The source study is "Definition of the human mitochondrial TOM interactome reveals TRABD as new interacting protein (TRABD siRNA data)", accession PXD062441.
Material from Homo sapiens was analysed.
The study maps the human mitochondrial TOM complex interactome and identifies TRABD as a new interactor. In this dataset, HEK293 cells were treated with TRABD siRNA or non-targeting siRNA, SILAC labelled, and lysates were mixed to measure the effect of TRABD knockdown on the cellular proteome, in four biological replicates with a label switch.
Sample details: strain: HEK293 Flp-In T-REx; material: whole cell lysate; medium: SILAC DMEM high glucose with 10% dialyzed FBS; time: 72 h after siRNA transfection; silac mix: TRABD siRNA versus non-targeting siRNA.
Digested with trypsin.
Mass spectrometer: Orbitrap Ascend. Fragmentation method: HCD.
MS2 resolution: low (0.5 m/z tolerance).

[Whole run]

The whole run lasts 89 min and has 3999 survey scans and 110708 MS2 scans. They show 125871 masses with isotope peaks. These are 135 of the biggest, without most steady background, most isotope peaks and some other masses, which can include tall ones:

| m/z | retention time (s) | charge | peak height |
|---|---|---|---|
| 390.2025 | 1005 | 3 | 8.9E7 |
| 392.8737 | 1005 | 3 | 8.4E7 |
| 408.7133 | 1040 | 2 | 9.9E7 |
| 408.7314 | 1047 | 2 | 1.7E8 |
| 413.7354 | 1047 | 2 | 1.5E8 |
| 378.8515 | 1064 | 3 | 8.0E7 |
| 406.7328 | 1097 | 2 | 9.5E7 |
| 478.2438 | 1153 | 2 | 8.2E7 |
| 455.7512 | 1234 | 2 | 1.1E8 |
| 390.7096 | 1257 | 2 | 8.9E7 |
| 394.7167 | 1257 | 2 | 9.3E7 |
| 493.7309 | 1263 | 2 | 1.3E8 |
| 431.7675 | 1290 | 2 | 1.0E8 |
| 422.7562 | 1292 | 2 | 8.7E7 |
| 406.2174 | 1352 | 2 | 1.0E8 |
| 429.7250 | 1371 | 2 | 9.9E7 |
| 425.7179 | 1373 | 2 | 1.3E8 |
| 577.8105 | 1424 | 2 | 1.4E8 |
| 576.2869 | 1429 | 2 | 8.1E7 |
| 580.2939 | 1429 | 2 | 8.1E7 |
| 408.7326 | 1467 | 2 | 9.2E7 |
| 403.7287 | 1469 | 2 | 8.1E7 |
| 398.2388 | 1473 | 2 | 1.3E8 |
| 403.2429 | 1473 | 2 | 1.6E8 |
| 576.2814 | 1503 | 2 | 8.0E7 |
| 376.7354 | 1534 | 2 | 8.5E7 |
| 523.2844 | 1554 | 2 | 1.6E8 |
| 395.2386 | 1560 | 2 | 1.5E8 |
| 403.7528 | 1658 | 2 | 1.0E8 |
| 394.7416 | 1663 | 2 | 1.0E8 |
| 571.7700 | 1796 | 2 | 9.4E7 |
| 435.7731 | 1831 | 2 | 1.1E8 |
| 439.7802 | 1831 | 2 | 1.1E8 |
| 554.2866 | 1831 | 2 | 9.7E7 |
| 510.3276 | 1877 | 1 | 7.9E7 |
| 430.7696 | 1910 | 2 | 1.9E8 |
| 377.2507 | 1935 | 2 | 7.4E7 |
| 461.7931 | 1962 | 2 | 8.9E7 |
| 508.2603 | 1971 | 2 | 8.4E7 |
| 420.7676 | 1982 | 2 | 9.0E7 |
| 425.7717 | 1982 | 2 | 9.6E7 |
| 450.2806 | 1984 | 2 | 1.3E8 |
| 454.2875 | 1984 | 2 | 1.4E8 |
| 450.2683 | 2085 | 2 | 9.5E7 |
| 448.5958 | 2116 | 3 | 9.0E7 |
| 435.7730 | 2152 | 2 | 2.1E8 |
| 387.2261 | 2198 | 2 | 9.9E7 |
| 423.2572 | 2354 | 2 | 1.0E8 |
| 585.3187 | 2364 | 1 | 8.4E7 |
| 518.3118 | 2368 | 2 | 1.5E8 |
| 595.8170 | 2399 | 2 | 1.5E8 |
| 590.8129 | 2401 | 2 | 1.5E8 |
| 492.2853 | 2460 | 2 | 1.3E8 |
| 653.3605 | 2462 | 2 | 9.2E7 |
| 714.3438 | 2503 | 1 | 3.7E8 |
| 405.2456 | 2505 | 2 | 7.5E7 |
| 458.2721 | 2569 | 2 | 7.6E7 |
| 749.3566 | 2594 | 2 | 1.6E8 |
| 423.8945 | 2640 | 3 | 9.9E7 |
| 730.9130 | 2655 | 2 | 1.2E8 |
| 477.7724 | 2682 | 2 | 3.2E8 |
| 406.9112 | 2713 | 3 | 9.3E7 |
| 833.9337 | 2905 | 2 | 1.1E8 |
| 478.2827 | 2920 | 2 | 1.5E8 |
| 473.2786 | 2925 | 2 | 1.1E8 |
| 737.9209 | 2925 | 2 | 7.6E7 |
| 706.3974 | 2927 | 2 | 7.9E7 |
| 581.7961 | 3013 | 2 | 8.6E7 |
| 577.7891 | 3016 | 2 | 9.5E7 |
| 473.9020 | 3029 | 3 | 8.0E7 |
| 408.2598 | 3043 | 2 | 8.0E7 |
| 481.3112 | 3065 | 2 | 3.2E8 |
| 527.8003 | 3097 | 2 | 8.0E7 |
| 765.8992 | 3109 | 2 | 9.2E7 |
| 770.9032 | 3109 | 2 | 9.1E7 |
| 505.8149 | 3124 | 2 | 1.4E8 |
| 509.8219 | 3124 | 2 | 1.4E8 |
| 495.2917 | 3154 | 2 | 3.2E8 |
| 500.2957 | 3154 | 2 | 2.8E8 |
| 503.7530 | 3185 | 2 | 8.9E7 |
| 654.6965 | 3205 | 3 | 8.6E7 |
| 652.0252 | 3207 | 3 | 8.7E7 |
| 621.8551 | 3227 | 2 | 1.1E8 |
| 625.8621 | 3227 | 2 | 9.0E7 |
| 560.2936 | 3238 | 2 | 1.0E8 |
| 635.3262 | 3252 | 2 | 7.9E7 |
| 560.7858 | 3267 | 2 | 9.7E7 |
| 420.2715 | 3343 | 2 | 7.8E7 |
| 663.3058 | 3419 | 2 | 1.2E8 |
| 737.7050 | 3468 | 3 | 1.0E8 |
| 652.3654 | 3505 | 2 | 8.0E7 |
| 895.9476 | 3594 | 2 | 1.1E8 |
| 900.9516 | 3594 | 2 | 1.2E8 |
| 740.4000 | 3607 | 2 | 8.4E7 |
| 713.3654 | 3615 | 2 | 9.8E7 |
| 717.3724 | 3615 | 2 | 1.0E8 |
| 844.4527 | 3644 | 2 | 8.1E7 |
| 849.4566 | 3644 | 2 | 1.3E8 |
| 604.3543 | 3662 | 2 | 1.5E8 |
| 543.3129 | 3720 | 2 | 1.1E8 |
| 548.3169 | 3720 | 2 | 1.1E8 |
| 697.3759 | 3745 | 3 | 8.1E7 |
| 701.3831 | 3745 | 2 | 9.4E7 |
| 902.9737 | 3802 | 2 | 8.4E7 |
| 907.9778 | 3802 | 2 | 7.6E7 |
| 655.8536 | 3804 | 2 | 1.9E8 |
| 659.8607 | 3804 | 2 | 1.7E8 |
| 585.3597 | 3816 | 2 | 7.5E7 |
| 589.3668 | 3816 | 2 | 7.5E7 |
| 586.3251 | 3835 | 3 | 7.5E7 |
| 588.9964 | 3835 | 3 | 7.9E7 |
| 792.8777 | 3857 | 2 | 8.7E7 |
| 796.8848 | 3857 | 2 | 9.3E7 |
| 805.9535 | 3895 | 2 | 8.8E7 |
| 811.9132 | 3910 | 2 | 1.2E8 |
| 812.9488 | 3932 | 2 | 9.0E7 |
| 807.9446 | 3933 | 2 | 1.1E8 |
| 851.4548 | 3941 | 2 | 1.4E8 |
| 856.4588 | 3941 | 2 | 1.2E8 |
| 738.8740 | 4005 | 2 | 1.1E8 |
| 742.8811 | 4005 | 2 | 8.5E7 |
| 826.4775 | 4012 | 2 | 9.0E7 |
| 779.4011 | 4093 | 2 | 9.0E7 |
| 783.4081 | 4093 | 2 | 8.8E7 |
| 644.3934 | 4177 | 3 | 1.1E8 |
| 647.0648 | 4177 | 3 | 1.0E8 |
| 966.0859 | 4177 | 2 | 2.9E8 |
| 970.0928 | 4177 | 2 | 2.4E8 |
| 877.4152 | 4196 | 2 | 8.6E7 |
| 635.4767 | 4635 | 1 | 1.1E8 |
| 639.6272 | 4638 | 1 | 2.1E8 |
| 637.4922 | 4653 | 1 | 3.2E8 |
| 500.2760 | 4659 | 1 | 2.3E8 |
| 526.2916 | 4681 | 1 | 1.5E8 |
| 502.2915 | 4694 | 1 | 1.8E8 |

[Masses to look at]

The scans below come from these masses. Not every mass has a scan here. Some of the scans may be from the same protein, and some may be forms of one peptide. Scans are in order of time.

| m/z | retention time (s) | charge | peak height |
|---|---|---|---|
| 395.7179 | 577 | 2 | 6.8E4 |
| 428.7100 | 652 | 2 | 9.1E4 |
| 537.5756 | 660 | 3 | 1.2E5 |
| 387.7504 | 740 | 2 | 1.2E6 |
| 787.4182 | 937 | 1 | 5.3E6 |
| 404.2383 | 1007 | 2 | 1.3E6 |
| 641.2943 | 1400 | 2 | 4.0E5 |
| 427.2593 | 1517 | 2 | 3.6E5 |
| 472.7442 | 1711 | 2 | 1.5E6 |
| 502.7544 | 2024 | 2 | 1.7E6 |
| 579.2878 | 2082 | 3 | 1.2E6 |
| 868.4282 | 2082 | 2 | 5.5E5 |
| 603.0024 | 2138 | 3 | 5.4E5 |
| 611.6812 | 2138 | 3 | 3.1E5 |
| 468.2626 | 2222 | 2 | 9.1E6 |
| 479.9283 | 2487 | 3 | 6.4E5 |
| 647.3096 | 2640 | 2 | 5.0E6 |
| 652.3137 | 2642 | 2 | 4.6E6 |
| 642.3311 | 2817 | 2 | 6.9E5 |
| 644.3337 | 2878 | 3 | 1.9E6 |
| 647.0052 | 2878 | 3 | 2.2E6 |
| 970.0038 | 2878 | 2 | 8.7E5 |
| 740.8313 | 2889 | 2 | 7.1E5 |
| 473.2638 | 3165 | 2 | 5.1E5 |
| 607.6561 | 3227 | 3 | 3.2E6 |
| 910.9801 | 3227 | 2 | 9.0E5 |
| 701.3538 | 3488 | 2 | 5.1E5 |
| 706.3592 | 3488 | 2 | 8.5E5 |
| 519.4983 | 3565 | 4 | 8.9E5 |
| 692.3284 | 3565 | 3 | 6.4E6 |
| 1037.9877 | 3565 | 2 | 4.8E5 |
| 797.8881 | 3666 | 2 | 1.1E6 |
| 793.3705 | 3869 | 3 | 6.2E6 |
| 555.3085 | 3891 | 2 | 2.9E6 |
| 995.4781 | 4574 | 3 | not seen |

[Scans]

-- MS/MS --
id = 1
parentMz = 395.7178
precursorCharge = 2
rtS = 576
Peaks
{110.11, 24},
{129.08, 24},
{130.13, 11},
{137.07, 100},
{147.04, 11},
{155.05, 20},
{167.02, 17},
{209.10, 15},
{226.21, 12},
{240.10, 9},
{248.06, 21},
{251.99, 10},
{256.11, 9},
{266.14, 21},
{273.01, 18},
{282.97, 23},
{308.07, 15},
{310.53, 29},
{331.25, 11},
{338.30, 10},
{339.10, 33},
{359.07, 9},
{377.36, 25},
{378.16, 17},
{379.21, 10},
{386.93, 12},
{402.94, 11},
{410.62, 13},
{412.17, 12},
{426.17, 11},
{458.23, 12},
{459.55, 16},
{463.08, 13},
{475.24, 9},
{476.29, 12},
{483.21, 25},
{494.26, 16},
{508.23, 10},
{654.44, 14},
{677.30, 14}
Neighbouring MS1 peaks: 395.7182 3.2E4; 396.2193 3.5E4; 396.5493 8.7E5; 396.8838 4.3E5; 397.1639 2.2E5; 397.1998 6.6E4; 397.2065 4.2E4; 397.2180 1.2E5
ID: LGHAEQK[+8.0142] (99%)
Source protein: Protein RCC2 (RCC2, Q9P258)
Matched peaks: 110.11: imm H, 137.07: y1-H2O, 155.05: y1, 266.14: y2-NH3, 308.07: b3, 339.10: y6 2+, 386.93: precursor-H2O 2+, 412.17: y3, 483.21: y4, 508.23: b5, 677.30: y6

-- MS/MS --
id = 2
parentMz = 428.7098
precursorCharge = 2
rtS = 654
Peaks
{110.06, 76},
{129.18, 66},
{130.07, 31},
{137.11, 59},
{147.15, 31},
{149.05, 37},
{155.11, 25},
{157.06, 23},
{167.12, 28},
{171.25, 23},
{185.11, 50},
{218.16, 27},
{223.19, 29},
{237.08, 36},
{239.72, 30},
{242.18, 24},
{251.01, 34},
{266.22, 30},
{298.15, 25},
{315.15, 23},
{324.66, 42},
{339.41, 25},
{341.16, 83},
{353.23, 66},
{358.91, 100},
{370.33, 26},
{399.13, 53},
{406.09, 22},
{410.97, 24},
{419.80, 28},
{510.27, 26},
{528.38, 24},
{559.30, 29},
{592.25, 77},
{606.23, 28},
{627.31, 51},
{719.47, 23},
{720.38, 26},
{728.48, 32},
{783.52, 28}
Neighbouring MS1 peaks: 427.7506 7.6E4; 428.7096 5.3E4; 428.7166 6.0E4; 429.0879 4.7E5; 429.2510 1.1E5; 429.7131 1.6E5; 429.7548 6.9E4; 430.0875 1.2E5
ID: QTVEDEK[+8.0142] (90%)
Source protein: Heat shock-related 70 kDa protein 2 (HSPA2, P54652)
Matched peaks: 137.11: y1-H2O, 155.11: y1, 399.13: y3, 419.80: precursor-H2O 2+, 510.27: y4-H2O, 528.38: y4, 627.31: y5, 728.48: y6

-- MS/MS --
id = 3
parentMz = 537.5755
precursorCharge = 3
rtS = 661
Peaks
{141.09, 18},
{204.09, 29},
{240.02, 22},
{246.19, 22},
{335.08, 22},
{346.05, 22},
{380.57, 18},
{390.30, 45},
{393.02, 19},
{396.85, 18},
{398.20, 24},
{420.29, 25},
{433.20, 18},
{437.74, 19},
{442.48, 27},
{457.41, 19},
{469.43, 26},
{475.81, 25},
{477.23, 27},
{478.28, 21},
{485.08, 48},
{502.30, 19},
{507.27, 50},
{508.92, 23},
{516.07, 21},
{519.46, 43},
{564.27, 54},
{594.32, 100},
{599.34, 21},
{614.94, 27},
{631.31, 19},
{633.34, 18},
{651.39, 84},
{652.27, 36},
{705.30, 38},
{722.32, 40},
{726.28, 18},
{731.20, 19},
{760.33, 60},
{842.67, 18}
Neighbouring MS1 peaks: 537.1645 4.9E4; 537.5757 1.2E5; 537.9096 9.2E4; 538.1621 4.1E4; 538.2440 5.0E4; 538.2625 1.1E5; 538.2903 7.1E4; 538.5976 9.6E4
ID: [+57.0215]-NDKSEEEQSSSSVK (70%)
Source protein: Heterogeneous nuclear ribonucleoproteins C1/C2 (HNRNPC, P07910), if the peptide is right
Matched peaks: 246.19: y2, 398.20: b3-NH3, 420.29: y4, 442.48: y12 3+, 502.30: b4, 507.27: y5, 594.32: y6, 631.31: b5, 722.32: y7, 760.33: b6

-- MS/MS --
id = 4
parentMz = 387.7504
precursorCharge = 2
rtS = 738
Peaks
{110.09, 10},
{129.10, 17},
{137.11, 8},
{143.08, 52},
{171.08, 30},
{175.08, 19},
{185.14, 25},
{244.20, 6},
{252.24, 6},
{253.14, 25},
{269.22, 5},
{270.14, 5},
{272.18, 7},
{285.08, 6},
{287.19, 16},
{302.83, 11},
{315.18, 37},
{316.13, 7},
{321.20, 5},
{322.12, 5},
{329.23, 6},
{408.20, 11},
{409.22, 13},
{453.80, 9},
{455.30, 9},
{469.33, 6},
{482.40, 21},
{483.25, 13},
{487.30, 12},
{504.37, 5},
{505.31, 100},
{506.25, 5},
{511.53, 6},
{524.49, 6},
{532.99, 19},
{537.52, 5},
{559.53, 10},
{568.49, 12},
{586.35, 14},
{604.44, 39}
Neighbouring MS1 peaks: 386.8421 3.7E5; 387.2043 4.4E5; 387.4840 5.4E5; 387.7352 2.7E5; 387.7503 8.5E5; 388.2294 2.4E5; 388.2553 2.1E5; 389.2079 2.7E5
ID: AVVPSK[+8.0142]R[+10.0083] (99%)
Source protein: Heterogeneous nuclear ribonucleoproteins C1/C2 (HNRNPC, P07910) (or a close relative)
Matched peaks: 143.08: a2, 171.08: b2, 185.14: y1, 252.24: b3-H2O, 253.14: y4 2+ or b3-NH3, 270.14: b3, 302.83: y5 2+, 321.20: y2, 408.20: y3, 487.30: y4-H2O, 505.31: y4, 506.25: y4 isotope, 586.35: y5-H2O, 604.44: y5

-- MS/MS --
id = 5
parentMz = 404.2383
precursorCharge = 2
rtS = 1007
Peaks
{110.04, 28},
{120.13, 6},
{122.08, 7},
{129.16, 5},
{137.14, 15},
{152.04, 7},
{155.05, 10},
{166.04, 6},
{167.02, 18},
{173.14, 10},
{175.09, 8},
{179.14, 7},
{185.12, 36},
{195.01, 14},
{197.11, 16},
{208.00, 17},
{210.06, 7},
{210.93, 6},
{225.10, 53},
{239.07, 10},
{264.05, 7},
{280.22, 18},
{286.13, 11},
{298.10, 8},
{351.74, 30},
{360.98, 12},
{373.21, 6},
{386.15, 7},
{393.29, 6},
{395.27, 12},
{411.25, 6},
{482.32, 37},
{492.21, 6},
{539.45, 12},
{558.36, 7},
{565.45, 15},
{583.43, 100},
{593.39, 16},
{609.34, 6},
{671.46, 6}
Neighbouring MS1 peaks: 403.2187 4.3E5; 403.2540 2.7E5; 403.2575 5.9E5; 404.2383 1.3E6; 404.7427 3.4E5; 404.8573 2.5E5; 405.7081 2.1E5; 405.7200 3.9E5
ID: SHTALLR[+10.0083] (99%)
Source protein: Lysosome-associated membrane glycoprotein 2 (LAMP2, P13473)
Matched peaks: 110.04: imm H, 167.02: y1-H2O, 185.12: y1, 197.11: a2, 225.10: b2, 280.22: y2-H2O, 298.10: a3 or y2, 351.74: y6-H2O 2+, 360.98: y6 2+, 393.29: y3-H2O, 395.27: precursor-H2O 2+, 411.25: y3, 482.32: y4, 492.21: b5-H2O, 565.45: y5-H2O, 583.43: y5

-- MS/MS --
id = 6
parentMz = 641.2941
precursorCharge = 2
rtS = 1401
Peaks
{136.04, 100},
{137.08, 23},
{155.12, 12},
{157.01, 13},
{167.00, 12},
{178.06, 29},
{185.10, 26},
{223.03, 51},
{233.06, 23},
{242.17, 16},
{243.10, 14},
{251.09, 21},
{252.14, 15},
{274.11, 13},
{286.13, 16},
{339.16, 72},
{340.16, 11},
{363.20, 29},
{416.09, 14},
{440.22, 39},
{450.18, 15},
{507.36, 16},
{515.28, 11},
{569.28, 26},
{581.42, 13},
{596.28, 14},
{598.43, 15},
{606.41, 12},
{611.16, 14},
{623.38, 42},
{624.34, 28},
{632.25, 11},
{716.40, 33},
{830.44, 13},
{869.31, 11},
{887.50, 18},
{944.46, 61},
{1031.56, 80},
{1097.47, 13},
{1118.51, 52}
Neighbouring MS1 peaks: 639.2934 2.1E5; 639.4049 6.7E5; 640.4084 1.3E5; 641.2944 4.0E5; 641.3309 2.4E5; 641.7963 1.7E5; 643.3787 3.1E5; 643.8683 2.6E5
ID: YSSGGNFETPSK[+8.0142] (99%)
Source protein: Occludin (OCLN, Q16625)
Matched peaks: 155.12: y1, 223.03: a2, 233.06: b2-H2O, 242.17: y2, 251.09: b2, 339.16: y3, 440.22: y4, 507.36: y10-H2O 2+, 569.28: y5, 632.25: precursor-H2O 2+, 716.40: y6, 830.44: y7, 887.50: y8, 944.46: y9, 1031.56: y10, 1118.51: y11

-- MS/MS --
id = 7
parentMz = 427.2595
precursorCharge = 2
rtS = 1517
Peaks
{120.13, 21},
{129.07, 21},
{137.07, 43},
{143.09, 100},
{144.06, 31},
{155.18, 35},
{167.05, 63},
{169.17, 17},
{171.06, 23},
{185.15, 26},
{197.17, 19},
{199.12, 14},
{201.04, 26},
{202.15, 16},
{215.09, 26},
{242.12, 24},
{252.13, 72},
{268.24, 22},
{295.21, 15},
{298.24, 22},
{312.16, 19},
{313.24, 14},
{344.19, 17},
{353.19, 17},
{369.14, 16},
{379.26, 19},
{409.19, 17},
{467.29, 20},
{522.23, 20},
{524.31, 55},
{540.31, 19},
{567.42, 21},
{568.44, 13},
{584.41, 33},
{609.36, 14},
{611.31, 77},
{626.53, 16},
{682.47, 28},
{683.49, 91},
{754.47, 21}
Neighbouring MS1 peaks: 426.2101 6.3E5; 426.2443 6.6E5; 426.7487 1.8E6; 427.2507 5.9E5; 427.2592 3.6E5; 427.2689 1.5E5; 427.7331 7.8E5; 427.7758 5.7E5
ID: VAAVTVAGR[+10.0083] (95%)
Source protein: Probable ATP-dependent RNA helicase DHX35 (DHX35, Q9H5Z1)
Matched peaks: 143.09: a2, 167.05: y1-H2O, 171.06: b2, 185.15: y1, 242.12: y2 or b3, 295.21: y3-H2O, 683.49: y7, 754.47: y8

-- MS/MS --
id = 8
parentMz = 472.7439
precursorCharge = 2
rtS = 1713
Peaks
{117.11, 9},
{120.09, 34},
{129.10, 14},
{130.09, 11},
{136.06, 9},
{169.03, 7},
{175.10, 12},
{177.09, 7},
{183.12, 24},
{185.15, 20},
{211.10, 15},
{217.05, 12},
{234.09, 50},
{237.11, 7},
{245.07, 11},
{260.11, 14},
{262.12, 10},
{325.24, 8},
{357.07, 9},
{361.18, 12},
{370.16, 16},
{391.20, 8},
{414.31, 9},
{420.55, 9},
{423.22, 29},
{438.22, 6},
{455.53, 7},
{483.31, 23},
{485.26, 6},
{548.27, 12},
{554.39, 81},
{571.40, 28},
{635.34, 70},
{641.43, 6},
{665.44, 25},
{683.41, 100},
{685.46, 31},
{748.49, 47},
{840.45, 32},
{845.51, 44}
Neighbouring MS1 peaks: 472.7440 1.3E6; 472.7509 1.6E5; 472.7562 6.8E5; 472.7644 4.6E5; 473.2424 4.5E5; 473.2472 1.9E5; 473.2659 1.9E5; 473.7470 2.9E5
ID: NFEALNAR[+10.0083] (99%)
Source protein: Chromodomain-helicase-DNA-binding protein 4 (CHD4, Q14839)
Matched peaks: 120.09: imm F, 185.15: y1, 234.09: a2, 245.07: b2-NH3, 262.12: b2, 370.16: y3, 391.20: b3, 483.31: y4, 554.39: y5, 665.44: y6-H2O, 683.41: y6

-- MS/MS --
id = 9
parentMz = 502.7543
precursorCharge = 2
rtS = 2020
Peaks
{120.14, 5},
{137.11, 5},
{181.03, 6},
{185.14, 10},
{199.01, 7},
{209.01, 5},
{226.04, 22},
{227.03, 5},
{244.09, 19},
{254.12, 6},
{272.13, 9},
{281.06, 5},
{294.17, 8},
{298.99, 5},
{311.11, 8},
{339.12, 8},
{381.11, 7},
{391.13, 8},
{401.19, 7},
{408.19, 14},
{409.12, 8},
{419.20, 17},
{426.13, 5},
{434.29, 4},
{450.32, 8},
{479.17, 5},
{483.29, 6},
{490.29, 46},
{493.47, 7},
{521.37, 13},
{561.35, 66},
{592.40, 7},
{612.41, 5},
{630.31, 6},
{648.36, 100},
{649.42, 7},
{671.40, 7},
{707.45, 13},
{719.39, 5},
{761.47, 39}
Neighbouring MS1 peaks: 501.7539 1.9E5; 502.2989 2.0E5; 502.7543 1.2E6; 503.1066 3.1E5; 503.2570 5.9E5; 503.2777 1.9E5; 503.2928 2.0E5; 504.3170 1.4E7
ID: ENLSAAFSR[+10.0083] (99%)
Source protein: Isoform 2 of Eukaryotic peptide chain release factor GTP-binding subunit ERF3A (GSPT1, P15170-2) (or a close relative)
Matched peaks: 120.14: imm F, 185.14: y1, 226.04: b2-H2O, 244.09: b2, 254.12: y2-H2O, 272.13: y2, 339.12: b3-H2O, 401.19: y3-H2O, 419.20: y3, 426.13: b4-H2O, 490.29: y4, 561.35: y5, 630.31: y6-H2O, 648.36: y6, 649.42: y6 isotope, 761.47: y7

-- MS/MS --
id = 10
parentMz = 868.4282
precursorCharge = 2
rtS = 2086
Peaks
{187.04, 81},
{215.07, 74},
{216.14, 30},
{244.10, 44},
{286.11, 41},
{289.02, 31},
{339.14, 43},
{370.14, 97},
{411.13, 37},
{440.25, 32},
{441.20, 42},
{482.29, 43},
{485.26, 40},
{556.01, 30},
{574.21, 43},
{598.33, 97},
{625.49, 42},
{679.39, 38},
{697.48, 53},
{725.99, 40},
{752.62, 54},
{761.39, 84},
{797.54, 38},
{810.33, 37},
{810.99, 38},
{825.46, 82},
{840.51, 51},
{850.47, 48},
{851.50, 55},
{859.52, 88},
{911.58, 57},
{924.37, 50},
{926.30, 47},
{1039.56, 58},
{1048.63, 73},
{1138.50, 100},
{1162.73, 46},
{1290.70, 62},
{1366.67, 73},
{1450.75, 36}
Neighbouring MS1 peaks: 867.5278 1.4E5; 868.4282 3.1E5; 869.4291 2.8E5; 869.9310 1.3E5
ID: DVAC[+57.0215]GANHTLVLDSQK[+8.0142] (99%)
Source protein: Protein RCC2 (RCC2, Q9P258)
Matched peaks: 187.04: a2, 215.07: b2, 286.11: b3, 370.14: y3, 485.26: y4, 556.01: b6-H2O, 574.21: b6, 598.33: y5, 697.48: y6, 725.99: y13 2+, 761.39: y14 2+, 810.33: y7, 810.99: y15 2+, 825.46: b8, 859.52: precursor-H2O 2+, 911.58: y8, 926.30: b9, 1039.56: b10, 1048.63: y9, 1138.50: b11, 1162.73: y10, 1290.70: y12, 1366.67: b13, 1450.75: y13

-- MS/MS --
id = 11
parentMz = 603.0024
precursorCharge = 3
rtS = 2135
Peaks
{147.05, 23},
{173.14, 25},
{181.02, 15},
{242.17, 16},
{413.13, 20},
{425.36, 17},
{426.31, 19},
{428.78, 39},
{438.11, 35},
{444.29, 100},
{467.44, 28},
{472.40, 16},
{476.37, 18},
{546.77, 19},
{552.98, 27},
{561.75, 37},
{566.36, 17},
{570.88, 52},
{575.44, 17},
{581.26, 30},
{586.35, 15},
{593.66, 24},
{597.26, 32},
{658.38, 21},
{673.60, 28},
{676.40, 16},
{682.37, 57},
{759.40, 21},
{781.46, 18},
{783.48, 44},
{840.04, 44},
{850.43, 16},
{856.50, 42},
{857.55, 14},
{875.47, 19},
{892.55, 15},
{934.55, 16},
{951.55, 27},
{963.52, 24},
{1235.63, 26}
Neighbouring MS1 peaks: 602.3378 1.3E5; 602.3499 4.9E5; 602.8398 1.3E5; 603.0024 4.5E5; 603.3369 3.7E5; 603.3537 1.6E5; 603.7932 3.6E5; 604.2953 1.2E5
ID: KLERPPETPTVDPTVK (99%)
Source protein: Chromodomain-helicase-DNA-binding protein 4 (CHD4, Q14839)
Matched peaks: 147.05: y1, 242.17: b2, 426.31: y4-H2O, 428.78: y8 2+, 444.29: y4, 467.44: b8-H2O 2+, 476.37: b8 2+, 566.36: b10-H2O 2+, 575.44: b10 2+, 597.26: precursor-H2O 3+, 658.38: y6, 673.60: b12-H2O 2+, 682.37: b12 2+, 759.40: y7, 781.46: b14 2+, 783.48: y14 2+, 840.04: y15 2+, 850.43: b7, 856.50: y8, 857.55: y8 isotope, 934.55: b8-NH3, 951.55: b8

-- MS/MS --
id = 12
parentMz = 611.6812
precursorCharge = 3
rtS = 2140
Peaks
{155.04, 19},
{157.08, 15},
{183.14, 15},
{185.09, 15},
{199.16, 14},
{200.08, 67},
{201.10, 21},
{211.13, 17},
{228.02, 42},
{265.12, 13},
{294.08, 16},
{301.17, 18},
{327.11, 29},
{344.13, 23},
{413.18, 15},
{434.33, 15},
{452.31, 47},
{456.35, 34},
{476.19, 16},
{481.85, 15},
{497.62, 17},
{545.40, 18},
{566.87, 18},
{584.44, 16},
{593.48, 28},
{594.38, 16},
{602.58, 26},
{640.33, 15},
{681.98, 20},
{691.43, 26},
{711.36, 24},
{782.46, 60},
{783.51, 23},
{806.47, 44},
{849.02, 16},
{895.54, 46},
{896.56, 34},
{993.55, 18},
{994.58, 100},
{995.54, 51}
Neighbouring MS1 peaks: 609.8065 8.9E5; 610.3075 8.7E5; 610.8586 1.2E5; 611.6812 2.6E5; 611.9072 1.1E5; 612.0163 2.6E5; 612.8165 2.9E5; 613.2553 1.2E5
ID: K[+8.0142]LER[+10.0083]PPETPTVDPTVK[+8.0142] (65%)
Source protein: Chromodomain-helicase-DNA-binding protein 4 (CHD4, Q14839), if the peptide is right
Matched peaks: 155.04: y1, 434.33: y4-H2O, 452.31: y4, 545.40: b4, 584.44: b10 2+, 691.43: b12 2+, 711.36: a6, 849.02: y15 2+

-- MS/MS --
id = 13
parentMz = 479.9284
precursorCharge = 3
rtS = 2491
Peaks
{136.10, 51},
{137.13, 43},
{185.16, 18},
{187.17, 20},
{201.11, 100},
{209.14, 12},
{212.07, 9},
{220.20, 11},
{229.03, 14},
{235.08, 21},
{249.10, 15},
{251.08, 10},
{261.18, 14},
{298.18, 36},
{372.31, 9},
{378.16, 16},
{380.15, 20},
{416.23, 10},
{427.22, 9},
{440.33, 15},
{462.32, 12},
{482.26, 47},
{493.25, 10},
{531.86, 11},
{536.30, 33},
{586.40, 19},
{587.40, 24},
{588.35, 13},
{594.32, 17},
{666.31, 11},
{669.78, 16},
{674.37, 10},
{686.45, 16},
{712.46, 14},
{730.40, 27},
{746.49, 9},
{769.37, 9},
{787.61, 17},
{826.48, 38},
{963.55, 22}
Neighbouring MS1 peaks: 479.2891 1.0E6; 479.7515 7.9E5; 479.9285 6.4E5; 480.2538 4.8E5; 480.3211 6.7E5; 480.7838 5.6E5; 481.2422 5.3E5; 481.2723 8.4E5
ID: VYIVHGVQEDLR[+10.0083] (99%)
Source protein: Exosome complex component RRP42 (EXOSC7, Q15024)
Matched peaks: 136.10: imm Y, 185.16: y1, 298.18: y2, 482.26: y8 2+, 531.86: y9 2+, 594.32: b5-H2O, 669.78: y11 2+, 769.37: y6, 826.48: y7, 963.55: y8

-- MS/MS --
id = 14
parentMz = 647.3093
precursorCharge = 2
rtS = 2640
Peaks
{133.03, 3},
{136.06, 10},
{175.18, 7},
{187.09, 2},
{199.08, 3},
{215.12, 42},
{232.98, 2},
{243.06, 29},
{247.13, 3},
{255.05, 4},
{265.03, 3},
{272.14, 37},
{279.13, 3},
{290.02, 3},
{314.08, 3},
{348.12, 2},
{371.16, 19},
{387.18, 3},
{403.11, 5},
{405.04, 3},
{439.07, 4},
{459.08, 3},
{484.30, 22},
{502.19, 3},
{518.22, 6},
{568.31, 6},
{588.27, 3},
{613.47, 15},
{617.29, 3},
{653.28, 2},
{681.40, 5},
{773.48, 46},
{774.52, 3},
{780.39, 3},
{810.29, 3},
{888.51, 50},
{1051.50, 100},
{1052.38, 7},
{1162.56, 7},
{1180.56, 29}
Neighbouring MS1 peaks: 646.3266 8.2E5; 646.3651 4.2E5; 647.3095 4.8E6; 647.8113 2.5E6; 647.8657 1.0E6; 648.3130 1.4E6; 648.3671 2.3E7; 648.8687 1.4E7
ID: IEYDC[+57.0215]ELVPR (99%)
Source protein: Protein RCC2 (RCC2, Q9P258)
Matched peaks: 136.06: imm Y, 175.18: y1, 215.12: a2, 243.06: b2, 255.05: y2-NH3, 272.14: y2, 371.16: y3, 387.18: y6 2+, 484.30: y4, 613.47: y5, 653.28: a5, 681.40: b5, 773.48: y6, 774.52: y6 isotope, 810.29: b6, 888.51: y7, 1051.50: y8, 1052.38: y8 isotope, 1162.56: y9-H2O, 1180.56: y9

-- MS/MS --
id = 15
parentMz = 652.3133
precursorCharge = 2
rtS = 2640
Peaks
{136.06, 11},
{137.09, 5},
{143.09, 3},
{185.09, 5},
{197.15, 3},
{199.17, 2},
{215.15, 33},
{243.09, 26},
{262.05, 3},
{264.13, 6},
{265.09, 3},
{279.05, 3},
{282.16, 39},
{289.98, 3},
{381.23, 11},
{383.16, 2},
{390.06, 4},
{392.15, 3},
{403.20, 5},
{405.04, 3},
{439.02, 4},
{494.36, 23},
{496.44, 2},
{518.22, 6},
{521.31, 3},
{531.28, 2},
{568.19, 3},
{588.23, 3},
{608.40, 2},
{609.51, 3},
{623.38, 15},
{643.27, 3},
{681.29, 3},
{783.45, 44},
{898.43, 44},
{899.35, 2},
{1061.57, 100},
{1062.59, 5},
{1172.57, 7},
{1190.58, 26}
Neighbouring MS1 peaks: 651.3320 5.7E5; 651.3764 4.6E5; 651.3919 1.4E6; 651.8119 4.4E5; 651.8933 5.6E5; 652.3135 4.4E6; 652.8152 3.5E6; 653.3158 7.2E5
Relative to scan 14, the neutral mass is about 10.01 Da heavier. Recurring here: scan 14's b2 and b5. Moved by the same mass: that scan's y1 to 185.09, y2 to 282.16, y3 to 381.23, y4 to 494.36, y5 to 623.38.
ID: IEYDC[+57.0215]ELVPR[+10.0083] (99%)
Source protein: Protein RCC2 (RCC2, Q9P258)
Matched peaks: 136.06: imm Y, 185.09: y1, 215.15: a2, 243.09: b2, 264.13: y2-H2O, 282.16: y2, 381.23: y3, 383.16: y6-H2O 2+, 392.15: y6 2+, 494.36: y4, 521.31: b4, 531.28: y8 2+, 623.38: y5, 643.27: precursor-H2O 2+, 681.29: b5, 783.45: y6, 898.43: y7, 899.35: y7 isotope, 1061.57: y8, 1062.59: y8 isotope, 1172.57: y9-H2O, 1190.58: y9

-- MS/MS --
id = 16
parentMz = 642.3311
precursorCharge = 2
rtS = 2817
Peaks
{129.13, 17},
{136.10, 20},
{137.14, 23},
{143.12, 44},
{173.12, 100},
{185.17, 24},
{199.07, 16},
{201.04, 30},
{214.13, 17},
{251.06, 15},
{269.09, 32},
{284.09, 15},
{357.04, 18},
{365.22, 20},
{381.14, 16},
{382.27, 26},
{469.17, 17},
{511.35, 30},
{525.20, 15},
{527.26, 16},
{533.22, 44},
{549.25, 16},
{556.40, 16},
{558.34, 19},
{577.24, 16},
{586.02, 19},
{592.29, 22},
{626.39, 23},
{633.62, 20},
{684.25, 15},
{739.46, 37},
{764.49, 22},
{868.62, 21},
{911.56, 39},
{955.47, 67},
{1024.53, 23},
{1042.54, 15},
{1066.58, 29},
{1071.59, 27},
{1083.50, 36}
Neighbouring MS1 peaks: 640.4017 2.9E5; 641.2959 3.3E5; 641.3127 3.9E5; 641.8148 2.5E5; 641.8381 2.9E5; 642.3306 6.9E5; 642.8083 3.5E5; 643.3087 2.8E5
ID: SLQSELDEINK[+8.0142] (99%)
Source protein: Occludin (OCLN, Q16625)
Matched peaks: 137.14: y1-H2O, 173.12: a2, 201.04: b2, 269.09: y2, 365.22: y3-NH3, 382.27: y3, 511.35: y4, 527.26: b5-H2O, 626.39: y5, 633.62: precursor-H2O 2+, 739.46: y6, 955.47: y8, 1066.58: y9-NH3, 1083.50: y9

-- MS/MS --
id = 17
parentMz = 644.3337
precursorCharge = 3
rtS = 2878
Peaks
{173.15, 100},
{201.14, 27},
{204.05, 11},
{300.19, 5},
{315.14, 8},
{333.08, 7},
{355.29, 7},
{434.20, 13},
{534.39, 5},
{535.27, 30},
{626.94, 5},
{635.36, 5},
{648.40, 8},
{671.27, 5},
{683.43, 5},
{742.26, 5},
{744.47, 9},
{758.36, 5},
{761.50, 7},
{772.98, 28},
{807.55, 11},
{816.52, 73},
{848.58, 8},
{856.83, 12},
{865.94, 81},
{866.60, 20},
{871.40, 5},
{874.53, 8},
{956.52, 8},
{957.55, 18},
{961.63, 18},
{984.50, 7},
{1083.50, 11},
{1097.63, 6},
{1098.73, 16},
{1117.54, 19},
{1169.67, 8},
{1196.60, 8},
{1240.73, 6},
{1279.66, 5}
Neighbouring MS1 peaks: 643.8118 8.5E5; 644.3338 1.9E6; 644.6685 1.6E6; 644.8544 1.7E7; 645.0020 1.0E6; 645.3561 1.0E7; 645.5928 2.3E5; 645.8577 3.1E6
ID: TVVSGSC[+57.0215]AAHSLLITTEGK (99%)
Source protein: Protein RCC2 (RCC2, Q9P258)
Matched peaks: 173.15: a2, 201.14: b2, 204.05: y2, 300.19: b3, 315.14: y3-H2O, 333.08: y3, 434.20: y4, 535.27: y5, 648.40: y6, 744.47: y14 2+ or y7-NH3, 761.50: y7, 772.98: y15 2+, 807.55: y16-H2O 2+, 816.52: y16 2+, 865.94: y17 2+, 874.53: y8, 961.63: y9, 1098.73: y10, 1169.67: y11, 1240.73: y12

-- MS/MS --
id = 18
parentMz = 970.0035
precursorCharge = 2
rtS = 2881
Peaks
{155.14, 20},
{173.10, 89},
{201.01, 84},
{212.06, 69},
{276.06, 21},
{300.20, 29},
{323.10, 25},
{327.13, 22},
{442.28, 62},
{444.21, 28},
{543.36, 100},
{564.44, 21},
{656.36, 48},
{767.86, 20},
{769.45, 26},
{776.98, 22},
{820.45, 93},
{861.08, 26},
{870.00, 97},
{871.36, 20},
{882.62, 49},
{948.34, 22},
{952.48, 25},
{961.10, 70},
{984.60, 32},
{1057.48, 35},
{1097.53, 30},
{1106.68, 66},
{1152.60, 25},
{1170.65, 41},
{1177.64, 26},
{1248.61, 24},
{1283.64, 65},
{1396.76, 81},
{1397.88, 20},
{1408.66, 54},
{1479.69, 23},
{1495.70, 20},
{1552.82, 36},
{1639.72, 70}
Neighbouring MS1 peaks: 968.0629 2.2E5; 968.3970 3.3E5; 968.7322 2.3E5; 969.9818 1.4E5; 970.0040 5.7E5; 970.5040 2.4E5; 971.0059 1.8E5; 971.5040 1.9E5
Relative to scan 17, this peptide measures about 8.01 Da heavier. Shared peaks include that scan's b2 and b3. Moved by the same mass: that scan's y2 to 212.06, y4 to 442.28, y5 to 543.36, y6 to 656.36, y7 to 769.45.
ID: TVVSGSC[+57.0215]AAHSLLITTEGK[+8.0142] (99%)
Source protein: Protein RCC2 (RCC2, Q9P258)
Matched peaks: 155.14: y1, 173.10: a2, 201.01: b2, 212.06: y2, 300.20: b3, 323.10: y3-H2O, 442.28: y4, 444.21: b5, 543.36: y5, 656.36: y6, 767.86: y15-H2O 2+, 769.45: y7, 776.98: y15 2+, 820.45: y16 2+, 861.08: y17-H2O 2+, 870.00: y17 2+, 882.62: y8, 952.48: b10-H2O, 961.10: precursor-H2O 2+, 1057.48: b11, 1106.68: y10, 1152.60: b12-H2O, 1170.65: b12, 1177.64: y11, 1248.61: y12, 1283.64: b13, 1396.76: b14, 1397.88: b14 isotope, 1408.66: y13, 1479.69: b15-H2O, 1495.70: y14, 1552.82: y15, 1639.72: y16

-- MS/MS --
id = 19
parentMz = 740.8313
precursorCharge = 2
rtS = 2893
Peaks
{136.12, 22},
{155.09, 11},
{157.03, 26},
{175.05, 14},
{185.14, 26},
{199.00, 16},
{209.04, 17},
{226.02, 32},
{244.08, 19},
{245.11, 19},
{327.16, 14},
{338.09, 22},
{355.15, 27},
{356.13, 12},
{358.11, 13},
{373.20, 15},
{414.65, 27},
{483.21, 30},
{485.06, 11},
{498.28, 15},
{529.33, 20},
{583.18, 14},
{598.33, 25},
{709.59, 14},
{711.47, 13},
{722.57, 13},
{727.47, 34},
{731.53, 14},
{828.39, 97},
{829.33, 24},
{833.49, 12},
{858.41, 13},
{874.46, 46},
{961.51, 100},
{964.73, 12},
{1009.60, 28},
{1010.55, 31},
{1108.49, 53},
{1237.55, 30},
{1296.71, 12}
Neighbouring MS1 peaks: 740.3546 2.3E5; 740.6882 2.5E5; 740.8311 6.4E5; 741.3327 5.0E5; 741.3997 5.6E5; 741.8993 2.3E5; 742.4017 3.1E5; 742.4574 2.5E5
ID: ENEFSFEDNAIR[+10.0083] (99%)
Source protein: Chromodomain-helicase-DNA-binding protein 4 (CHD4, Q14839) (or a close relative)
Matched peaks: 185.14: y1, 226.02: b2-H2O, 244.08: b2, 355.15: b3-H2O, 373.20: b3, 483.21: y4, 598.33: y5, 727.47: y6, 874.46: y7, 961.51: y8, 1108.49: y9, 1237.55: y10

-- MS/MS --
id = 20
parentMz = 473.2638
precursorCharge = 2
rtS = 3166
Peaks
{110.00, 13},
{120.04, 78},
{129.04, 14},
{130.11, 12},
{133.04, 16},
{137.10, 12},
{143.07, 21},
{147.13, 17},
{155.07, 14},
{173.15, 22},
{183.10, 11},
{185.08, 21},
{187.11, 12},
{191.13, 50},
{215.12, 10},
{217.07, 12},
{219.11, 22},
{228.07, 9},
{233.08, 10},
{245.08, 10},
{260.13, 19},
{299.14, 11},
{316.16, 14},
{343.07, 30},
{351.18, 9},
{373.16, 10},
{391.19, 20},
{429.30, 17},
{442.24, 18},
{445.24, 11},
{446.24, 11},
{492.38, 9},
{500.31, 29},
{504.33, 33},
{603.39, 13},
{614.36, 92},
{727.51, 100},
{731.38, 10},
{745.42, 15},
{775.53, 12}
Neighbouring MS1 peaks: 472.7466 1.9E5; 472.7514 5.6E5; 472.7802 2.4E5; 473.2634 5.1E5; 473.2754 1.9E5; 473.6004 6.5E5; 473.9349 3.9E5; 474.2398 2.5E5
ID: AFLNAIMR[+10.0083] (99%)
Source protein: Chromodomain-helicase-DNA-binding protein 4 (CHD4, Q14839) (or a close relative)
Matched peaks: 120.04: imm F, 185.08: y1, 191.13: a2, 219.11: b2, 299.14: y2-NH3, 316.16: y2, 429.30: y3, 500.31: y4, 614.36: y5, 727.51: y6

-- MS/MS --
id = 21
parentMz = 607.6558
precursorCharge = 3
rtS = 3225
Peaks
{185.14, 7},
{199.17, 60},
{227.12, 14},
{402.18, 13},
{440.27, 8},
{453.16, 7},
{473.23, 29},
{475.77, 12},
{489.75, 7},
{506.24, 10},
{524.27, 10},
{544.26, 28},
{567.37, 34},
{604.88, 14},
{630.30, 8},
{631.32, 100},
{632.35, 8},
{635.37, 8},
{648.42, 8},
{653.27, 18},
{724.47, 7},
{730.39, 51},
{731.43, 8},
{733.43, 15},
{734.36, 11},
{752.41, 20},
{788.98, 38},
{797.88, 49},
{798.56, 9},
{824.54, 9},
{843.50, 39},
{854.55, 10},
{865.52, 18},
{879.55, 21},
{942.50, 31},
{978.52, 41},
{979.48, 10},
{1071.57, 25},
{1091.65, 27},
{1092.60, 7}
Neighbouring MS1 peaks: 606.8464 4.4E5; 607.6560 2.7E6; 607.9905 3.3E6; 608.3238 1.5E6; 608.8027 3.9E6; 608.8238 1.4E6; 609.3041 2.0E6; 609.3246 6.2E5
ID: LIEGLSHEVIVSAAC[+57.0215]GR[+10.0083] (99%)
Source protein: Protein RCC2 (RCC2, Q9P258)
Matched peaks: 185.14: y1, 199.17: a2, 227.12: b2, 402.18: y3, 440.27: b8 2+, 473.23: y4, 489.75: b9 2+, 544.26: y5, 604.88: y11 2+, 630.30: b12-H2O 2+, 631.32: y6, 632.35: y6 isotope, 648.42: y12 2+, 724.47: y14-H2O 2+, 730.39: y7, 731.43: y7 isotope, 733.43: y14 2+, 788.98: y15-H2O 2+, 797.88: y15 2+, 843.50: y8, 854.55: y16 2+, 879.55: b8, 942.50: y9, 978.52: b9, 979.48: b9 isotope, 1071.57: y10, 1091.65: b10, 1092.60: b10 isotope

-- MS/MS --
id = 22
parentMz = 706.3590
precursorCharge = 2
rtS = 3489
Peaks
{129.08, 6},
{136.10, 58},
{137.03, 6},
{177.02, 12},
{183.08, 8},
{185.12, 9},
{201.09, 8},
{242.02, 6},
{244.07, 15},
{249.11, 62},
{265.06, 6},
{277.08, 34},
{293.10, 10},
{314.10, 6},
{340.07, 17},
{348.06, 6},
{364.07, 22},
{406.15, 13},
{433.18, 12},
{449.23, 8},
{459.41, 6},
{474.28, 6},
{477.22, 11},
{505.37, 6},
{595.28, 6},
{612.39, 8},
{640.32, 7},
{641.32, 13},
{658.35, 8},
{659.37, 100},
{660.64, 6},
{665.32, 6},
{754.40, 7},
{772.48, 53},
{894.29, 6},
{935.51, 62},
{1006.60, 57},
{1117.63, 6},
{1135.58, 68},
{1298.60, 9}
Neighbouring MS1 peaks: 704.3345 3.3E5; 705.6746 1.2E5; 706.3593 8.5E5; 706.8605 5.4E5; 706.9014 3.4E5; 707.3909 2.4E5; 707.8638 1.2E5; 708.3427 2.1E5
ID: LYEAYLPETFR[+10.0083] (99%)
Source protein: Stromal membrane-associated protein 2 (SMAP2, Q8WU79)
Matched peaks: 136.10: imm Y, 185.12: y1, 249.11: a2, 277.08: b2, 314.10: y2-H2O, 406.15: b3, 433.18: y3, 449.23: a4, 477.22: b4, 612.39: a5, 640.32: b5, 641.32: y5-H2O, 659.37: y5, 754.40: y6-H2O, 772.48: y6, 935.51: y7, 1006.60: y8, 1117.63: y9-H2O, 1135.58: y9, 1298.60: y10

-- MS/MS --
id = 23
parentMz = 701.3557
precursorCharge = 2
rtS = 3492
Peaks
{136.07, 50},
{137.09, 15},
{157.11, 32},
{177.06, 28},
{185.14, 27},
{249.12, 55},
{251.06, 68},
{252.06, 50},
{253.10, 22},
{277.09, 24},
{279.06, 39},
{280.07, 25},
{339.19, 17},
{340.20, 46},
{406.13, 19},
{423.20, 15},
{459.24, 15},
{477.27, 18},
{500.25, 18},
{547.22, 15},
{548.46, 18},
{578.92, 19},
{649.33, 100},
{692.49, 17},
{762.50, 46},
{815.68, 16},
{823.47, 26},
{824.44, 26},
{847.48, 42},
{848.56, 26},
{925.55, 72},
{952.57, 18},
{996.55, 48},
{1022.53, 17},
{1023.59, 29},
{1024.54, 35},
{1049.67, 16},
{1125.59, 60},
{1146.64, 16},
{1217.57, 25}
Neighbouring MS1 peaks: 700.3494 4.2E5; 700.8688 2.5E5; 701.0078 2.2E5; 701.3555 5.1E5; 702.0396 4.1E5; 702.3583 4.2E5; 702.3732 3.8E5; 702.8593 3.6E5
Relative to scan 22, this peptide measures about 10.01 Da lighter. The peaks in common include that scan's b2, b3 and b4. Moved by the same mass: that scan's y3 to 423.20, y5 to 649.33, y6 to 762.50, y7 to 925.55, y8 to 996.55.
ID: LYEAYLPETFR (99%)
Source protein: Stromal membrane-associated protein 2 (SMAP2, Q8WU79)
Matched peaks: 136.07: imm Y, 157.11: y1-H2O, 249.12: a2, 277.09: b2, 406.13: b3, 423.20: y3, 459.24: b4-H2O, 477.27: b4, 649.33: y5, 692.49: precursor-H2O 2+, 762.50: y6, 925.55: y7, 996.55: y8, 1125.59: y9

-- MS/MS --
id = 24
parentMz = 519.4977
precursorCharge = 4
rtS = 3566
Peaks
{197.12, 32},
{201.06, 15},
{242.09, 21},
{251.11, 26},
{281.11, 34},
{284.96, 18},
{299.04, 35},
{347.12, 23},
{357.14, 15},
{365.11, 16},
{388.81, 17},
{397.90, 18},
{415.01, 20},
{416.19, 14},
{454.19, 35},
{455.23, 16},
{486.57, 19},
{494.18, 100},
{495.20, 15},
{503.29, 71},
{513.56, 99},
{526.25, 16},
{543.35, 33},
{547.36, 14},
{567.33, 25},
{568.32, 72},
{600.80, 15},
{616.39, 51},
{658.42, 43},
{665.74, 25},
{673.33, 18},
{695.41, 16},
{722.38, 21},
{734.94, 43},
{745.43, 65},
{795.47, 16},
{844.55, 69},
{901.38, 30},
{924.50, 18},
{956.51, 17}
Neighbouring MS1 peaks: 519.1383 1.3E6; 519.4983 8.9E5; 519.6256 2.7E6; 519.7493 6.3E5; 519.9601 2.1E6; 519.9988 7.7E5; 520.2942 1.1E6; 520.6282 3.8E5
ID: HLNEIDLFHC[+57.0215]IDPNDSK[+8.0142] (99%)
Source protein: Prostaglandin E synthase 3 (PTGES3, Q15185)
Matched peaks: 242.09: y2, 251.11: b2, 347.12: b3-H2O, 357.14: y3, 365.11: b3, 454.19: y4-NH3, 494.18: b4, 495.20: b4 isotope, 503.29: b12 3+, 547.36: y9 2+, 568.32: y5, 722.38: b6, 734.94: y12 2+, 745.43: b12-H2O 2+, 956.51: y8

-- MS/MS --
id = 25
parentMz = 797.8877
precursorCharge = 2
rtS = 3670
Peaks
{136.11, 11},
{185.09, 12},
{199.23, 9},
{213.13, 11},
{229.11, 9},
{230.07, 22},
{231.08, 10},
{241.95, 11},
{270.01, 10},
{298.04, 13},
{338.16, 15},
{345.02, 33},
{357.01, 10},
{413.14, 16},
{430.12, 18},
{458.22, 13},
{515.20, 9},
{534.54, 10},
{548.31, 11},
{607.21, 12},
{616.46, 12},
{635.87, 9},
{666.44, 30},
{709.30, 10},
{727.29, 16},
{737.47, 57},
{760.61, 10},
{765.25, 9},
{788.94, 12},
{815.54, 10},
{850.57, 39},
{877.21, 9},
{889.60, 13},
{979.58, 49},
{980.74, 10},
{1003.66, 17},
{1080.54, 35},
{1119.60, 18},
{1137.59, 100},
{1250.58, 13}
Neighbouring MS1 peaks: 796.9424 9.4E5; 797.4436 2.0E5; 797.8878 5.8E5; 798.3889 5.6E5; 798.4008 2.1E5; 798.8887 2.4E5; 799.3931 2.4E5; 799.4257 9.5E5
ID: GGDDLGTEIANTLYR (99%)
Source protein: Exosome complex component RRP42 (EXOSC7, Q15024)
Matched peaks: 136.11: imm Y, 230.07: b3, 338.16: y2, 345.02: b4, 430.12: a5, 458.22: b5, 515.20: b6, 616.46: b7, 666.44: y5, 727.29: b8-H2O, 737.47: y6, 760.61: y14-H2O 2+, 788.94: precursor-H2O 2+, 850.57: y7, 979.58: y8, 980.74: y8 isotope, 1080.54: y9, 1119.60: y10-H2O, 1137.59: y10, 1250.58: y11

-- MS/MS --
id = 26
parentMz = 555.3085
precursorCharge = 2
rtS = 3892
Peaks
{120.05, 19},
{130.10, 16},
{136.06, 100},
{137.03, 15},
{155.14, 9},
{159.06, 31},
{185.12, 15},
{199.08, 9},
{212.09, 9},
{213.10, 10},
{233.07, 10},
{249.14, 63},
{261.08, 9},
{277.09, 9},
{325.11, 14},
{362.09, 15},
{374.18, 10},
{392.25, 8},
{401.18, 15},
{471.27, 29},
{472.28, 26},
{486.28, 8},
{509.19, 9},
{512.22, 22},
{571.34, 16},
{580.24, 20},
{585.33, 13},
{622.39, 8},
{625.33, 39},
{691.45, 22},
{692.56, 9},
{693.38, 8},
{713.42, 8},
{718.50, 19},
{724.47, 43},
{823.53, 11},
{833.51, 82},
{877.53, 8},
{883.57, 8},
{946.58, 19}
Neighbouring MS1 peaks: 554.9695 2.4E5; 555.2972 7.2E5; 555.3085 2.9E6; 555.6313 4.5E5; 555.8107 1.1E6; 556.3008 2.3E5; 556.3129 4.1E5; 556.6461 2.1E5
ID: YLDFVFAVK[+8.0142] (99%)
Source protein: Lysosome-associated membrane glycoprotein 2 (LAMP2, P13473)
Matched peaks: 120.05: imm F, 155.14: y1, 249.14: a2, 277.09: b2, 325.11: y3, 374.18: b3-H2O, 392.25: b3, 472.28: y4, 571.34: y5, 718.50: y6, 833.51: y7, 946.58: y8

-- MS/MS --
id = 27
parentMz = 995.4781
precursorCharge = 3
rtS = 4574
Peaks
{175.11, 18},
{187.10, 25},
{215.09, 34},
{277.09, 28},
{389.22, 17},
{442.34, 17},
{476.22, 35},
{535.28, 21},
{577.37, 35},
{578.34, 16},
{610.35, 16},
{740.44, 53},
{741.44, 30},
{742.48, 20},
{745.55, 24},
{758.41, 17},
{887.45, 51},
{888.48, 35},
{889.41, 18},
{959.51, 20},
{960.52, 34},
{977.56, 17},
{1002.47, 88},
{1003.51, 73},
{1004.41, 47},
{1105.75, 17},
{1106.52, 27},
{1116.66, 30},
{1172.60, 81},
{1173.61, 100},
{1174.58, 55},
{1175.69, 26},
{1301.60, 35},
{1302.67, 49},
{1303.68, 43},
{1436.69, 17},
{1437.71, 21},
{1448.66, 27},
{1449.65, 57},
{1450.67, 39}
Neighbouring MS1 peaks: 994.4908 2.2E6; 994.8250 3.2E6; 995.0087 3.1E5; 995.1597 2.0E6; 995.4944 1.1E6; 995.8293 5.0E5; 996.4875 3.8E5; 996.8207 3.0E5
ID: TLSSSTQ[+0.9840]ASIEIDSLYEGVDFYTSITR (60%)
Source protein: Heat shock-related 70 kDa protein 2 (HSPA2, P54652), if the peptide is right
Matched peaks: 175.11: y1, 187.10: a2, 215.09: b2, 389.22: y3 or b4, 476.22: b5 or y4, 577.37: y5, 578.34: y5 isotope, 610.35: b12 2+, 740.44: y6, 741.44: y6 isotope, 887.45: y7, 888.48: y7 isotope, 959.51: b10-H2O, 977.56: b10, 1002.47: y8, 1106.52: b11, 1450.67: y12

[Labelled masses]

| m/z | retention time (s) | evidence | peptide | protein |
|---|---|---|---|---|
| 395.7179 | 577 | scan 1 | LGHAEQK[+8.0142] | RCC2 |
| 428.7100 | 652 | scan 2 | QTVEDEK[+8.0142] | HSPA2 |
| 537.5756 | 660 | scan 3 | [+57.0215]-NDKSEEEQSSSSVK (uncertain) | HNRNPC, if the peptide is right |
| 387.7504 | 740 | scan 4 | AVVPSK[+8.0142]R[+10.0083] | HNRNPC (or a close relative) |
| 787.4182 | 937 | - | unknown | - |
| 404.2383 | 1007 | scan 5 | SHTALLR[+10.0083] | LAMP2 |
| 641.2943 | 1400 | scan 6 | YSSGGNFETPSK[+8.0142] | OCLN |
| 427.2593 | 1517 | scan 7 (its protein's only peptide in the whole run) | VAAVTVAGR[+10.0083] | DHX35 (rests on one peptide) |
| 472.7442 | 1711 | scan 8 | NFEALNAR[+10.0083] | CHD4 |
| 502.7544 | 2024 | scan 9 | ENLSAAFSR[+10.0083] | GSPT1 (or a close relative) |
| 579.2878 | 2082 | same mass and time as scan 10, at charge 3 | DVAC[+57.0215]GANHTLVLDSQK[+8.0142] | RCC2 |
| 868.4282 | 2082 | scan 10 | DVAC[+57.0215]GANHTLVLDSQK[+8.0142] | RCC2 |
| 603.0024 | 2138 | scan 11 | KLERPPETPTVDPTVK | CHD4 |
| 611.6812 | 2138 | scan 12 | K[+8.0142]LER[+10.0083]PPETPTVDPTVK[+8.0142] (uncertain) | CHD4, if the peptide is right |
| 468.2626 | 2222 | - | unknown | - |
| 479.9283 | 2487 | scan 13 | VYIVHGVQEDLR[+10.0083] | EXOSC7 |
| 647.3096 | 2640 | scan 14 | IEYDC[+57.0215]ELVPR | RCC2 |
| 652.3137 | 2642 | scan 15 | IEYDC[+57.0215]ELVPR[+10.0083] | RCC2 |
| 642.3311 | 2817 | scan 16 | SLQSELDEINK[+8.0142] | OCLN |
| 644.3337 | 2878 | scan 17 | TVVSGSC[+57.0215]AAHSLLITTEGK | RCC2 |
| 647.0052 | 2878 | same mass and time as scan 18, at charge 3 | TVVSGSC[+57.0215]AAHSLLITTEGK[+8.0142] | RCC2 |
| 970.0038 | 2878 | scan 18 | TVVSGSC[+57.0215]AAHSLLITTEGK[+8.0142] | RCC2 |
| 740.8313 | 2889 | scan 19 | ENEFSFEDNAIR[+10.0083] | CHD4 (or a close relative) |
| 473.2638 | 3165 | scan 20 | AFLNAIMR[+10.0083] | CHD4 (or a close relative) |
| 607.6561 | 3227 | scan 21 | LIEGLSHEVIVSAAC[+57.0215]GR[+10.0083] | RCC2 |
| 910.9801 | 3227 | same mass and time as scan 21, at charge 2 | LIEGLSHEVIVSAAC[+57.0215]GR[+10.0083] | RCC2 |
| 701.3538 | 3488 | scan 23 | LYEAYLPETFR | SMAP2 |
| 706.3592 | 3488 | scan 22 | LYEAYLPETFR[+10.0083] | SMAP2 |
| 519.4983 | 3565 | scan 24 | HLNEIDLFHC[+57.0215]IDPNDSK[+8.0142] | PTGES3 |
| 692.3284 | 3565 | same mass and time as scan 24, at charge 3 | HLNEIDLFHC[+57.0215]IDPNDSK[+8.0142] | PTGES3 |
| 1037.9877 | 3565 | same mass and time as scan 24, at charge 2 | HLNEIDLFHC[+57.0215]IDPNDSK[+8.0142] | PTGES3 |
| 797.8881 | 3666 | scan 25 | GGDDLGTEIANTLYR | EXOSC7 |
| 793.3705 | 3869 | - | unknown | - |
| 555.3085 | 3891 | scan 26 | YLDFVFAVK[+8.0142] | LAMP2 |
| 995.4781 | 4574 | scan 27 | TLSSSTQ[+0.9840]ASIEIDSLYEGVDFYTSITR (uncertain) | HSPA2, if the peptide is right |

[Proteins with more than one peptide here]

- Scans 1, 10, 14, 15, 17, 18 and 21: 5 peptides of Protein RCC2 (RCC2, Q9P258). These scans cover residues 152-170, 195-211, 301-310, 334-349 and 362-368 of its 522 residues.
- Scans 5 and 26: 2 peptides of Lysosome-associated membrane glycoprotein 2 (LAMP2, P13473). These scans cover residues 267-273 and 281-289 of its 410 residues.
- Scans 6 and 16: 2 peptides of Occludin (OCLN, Q16625). These scans cover residues 368-379 and 445-455 of its 522 residues.
- Scans 8, 11, 19 and 20: 4 peptides of Chromodomain-helicase-DNA-binding protein 4 (CHD4, Q14839). These scans cover residues 696-711, 818-829, 993-1000 and 1423-1430 of its 1912 residues. 2 of the peptides could also come from a close relative. Scan 12 may belong here too.
- Scans 13 and 25: 2 peptides of Exosome complex component RRP42 (EXOSC7, Q15024). These scans cover residues 12-23 and 97-111 of its 291 residues.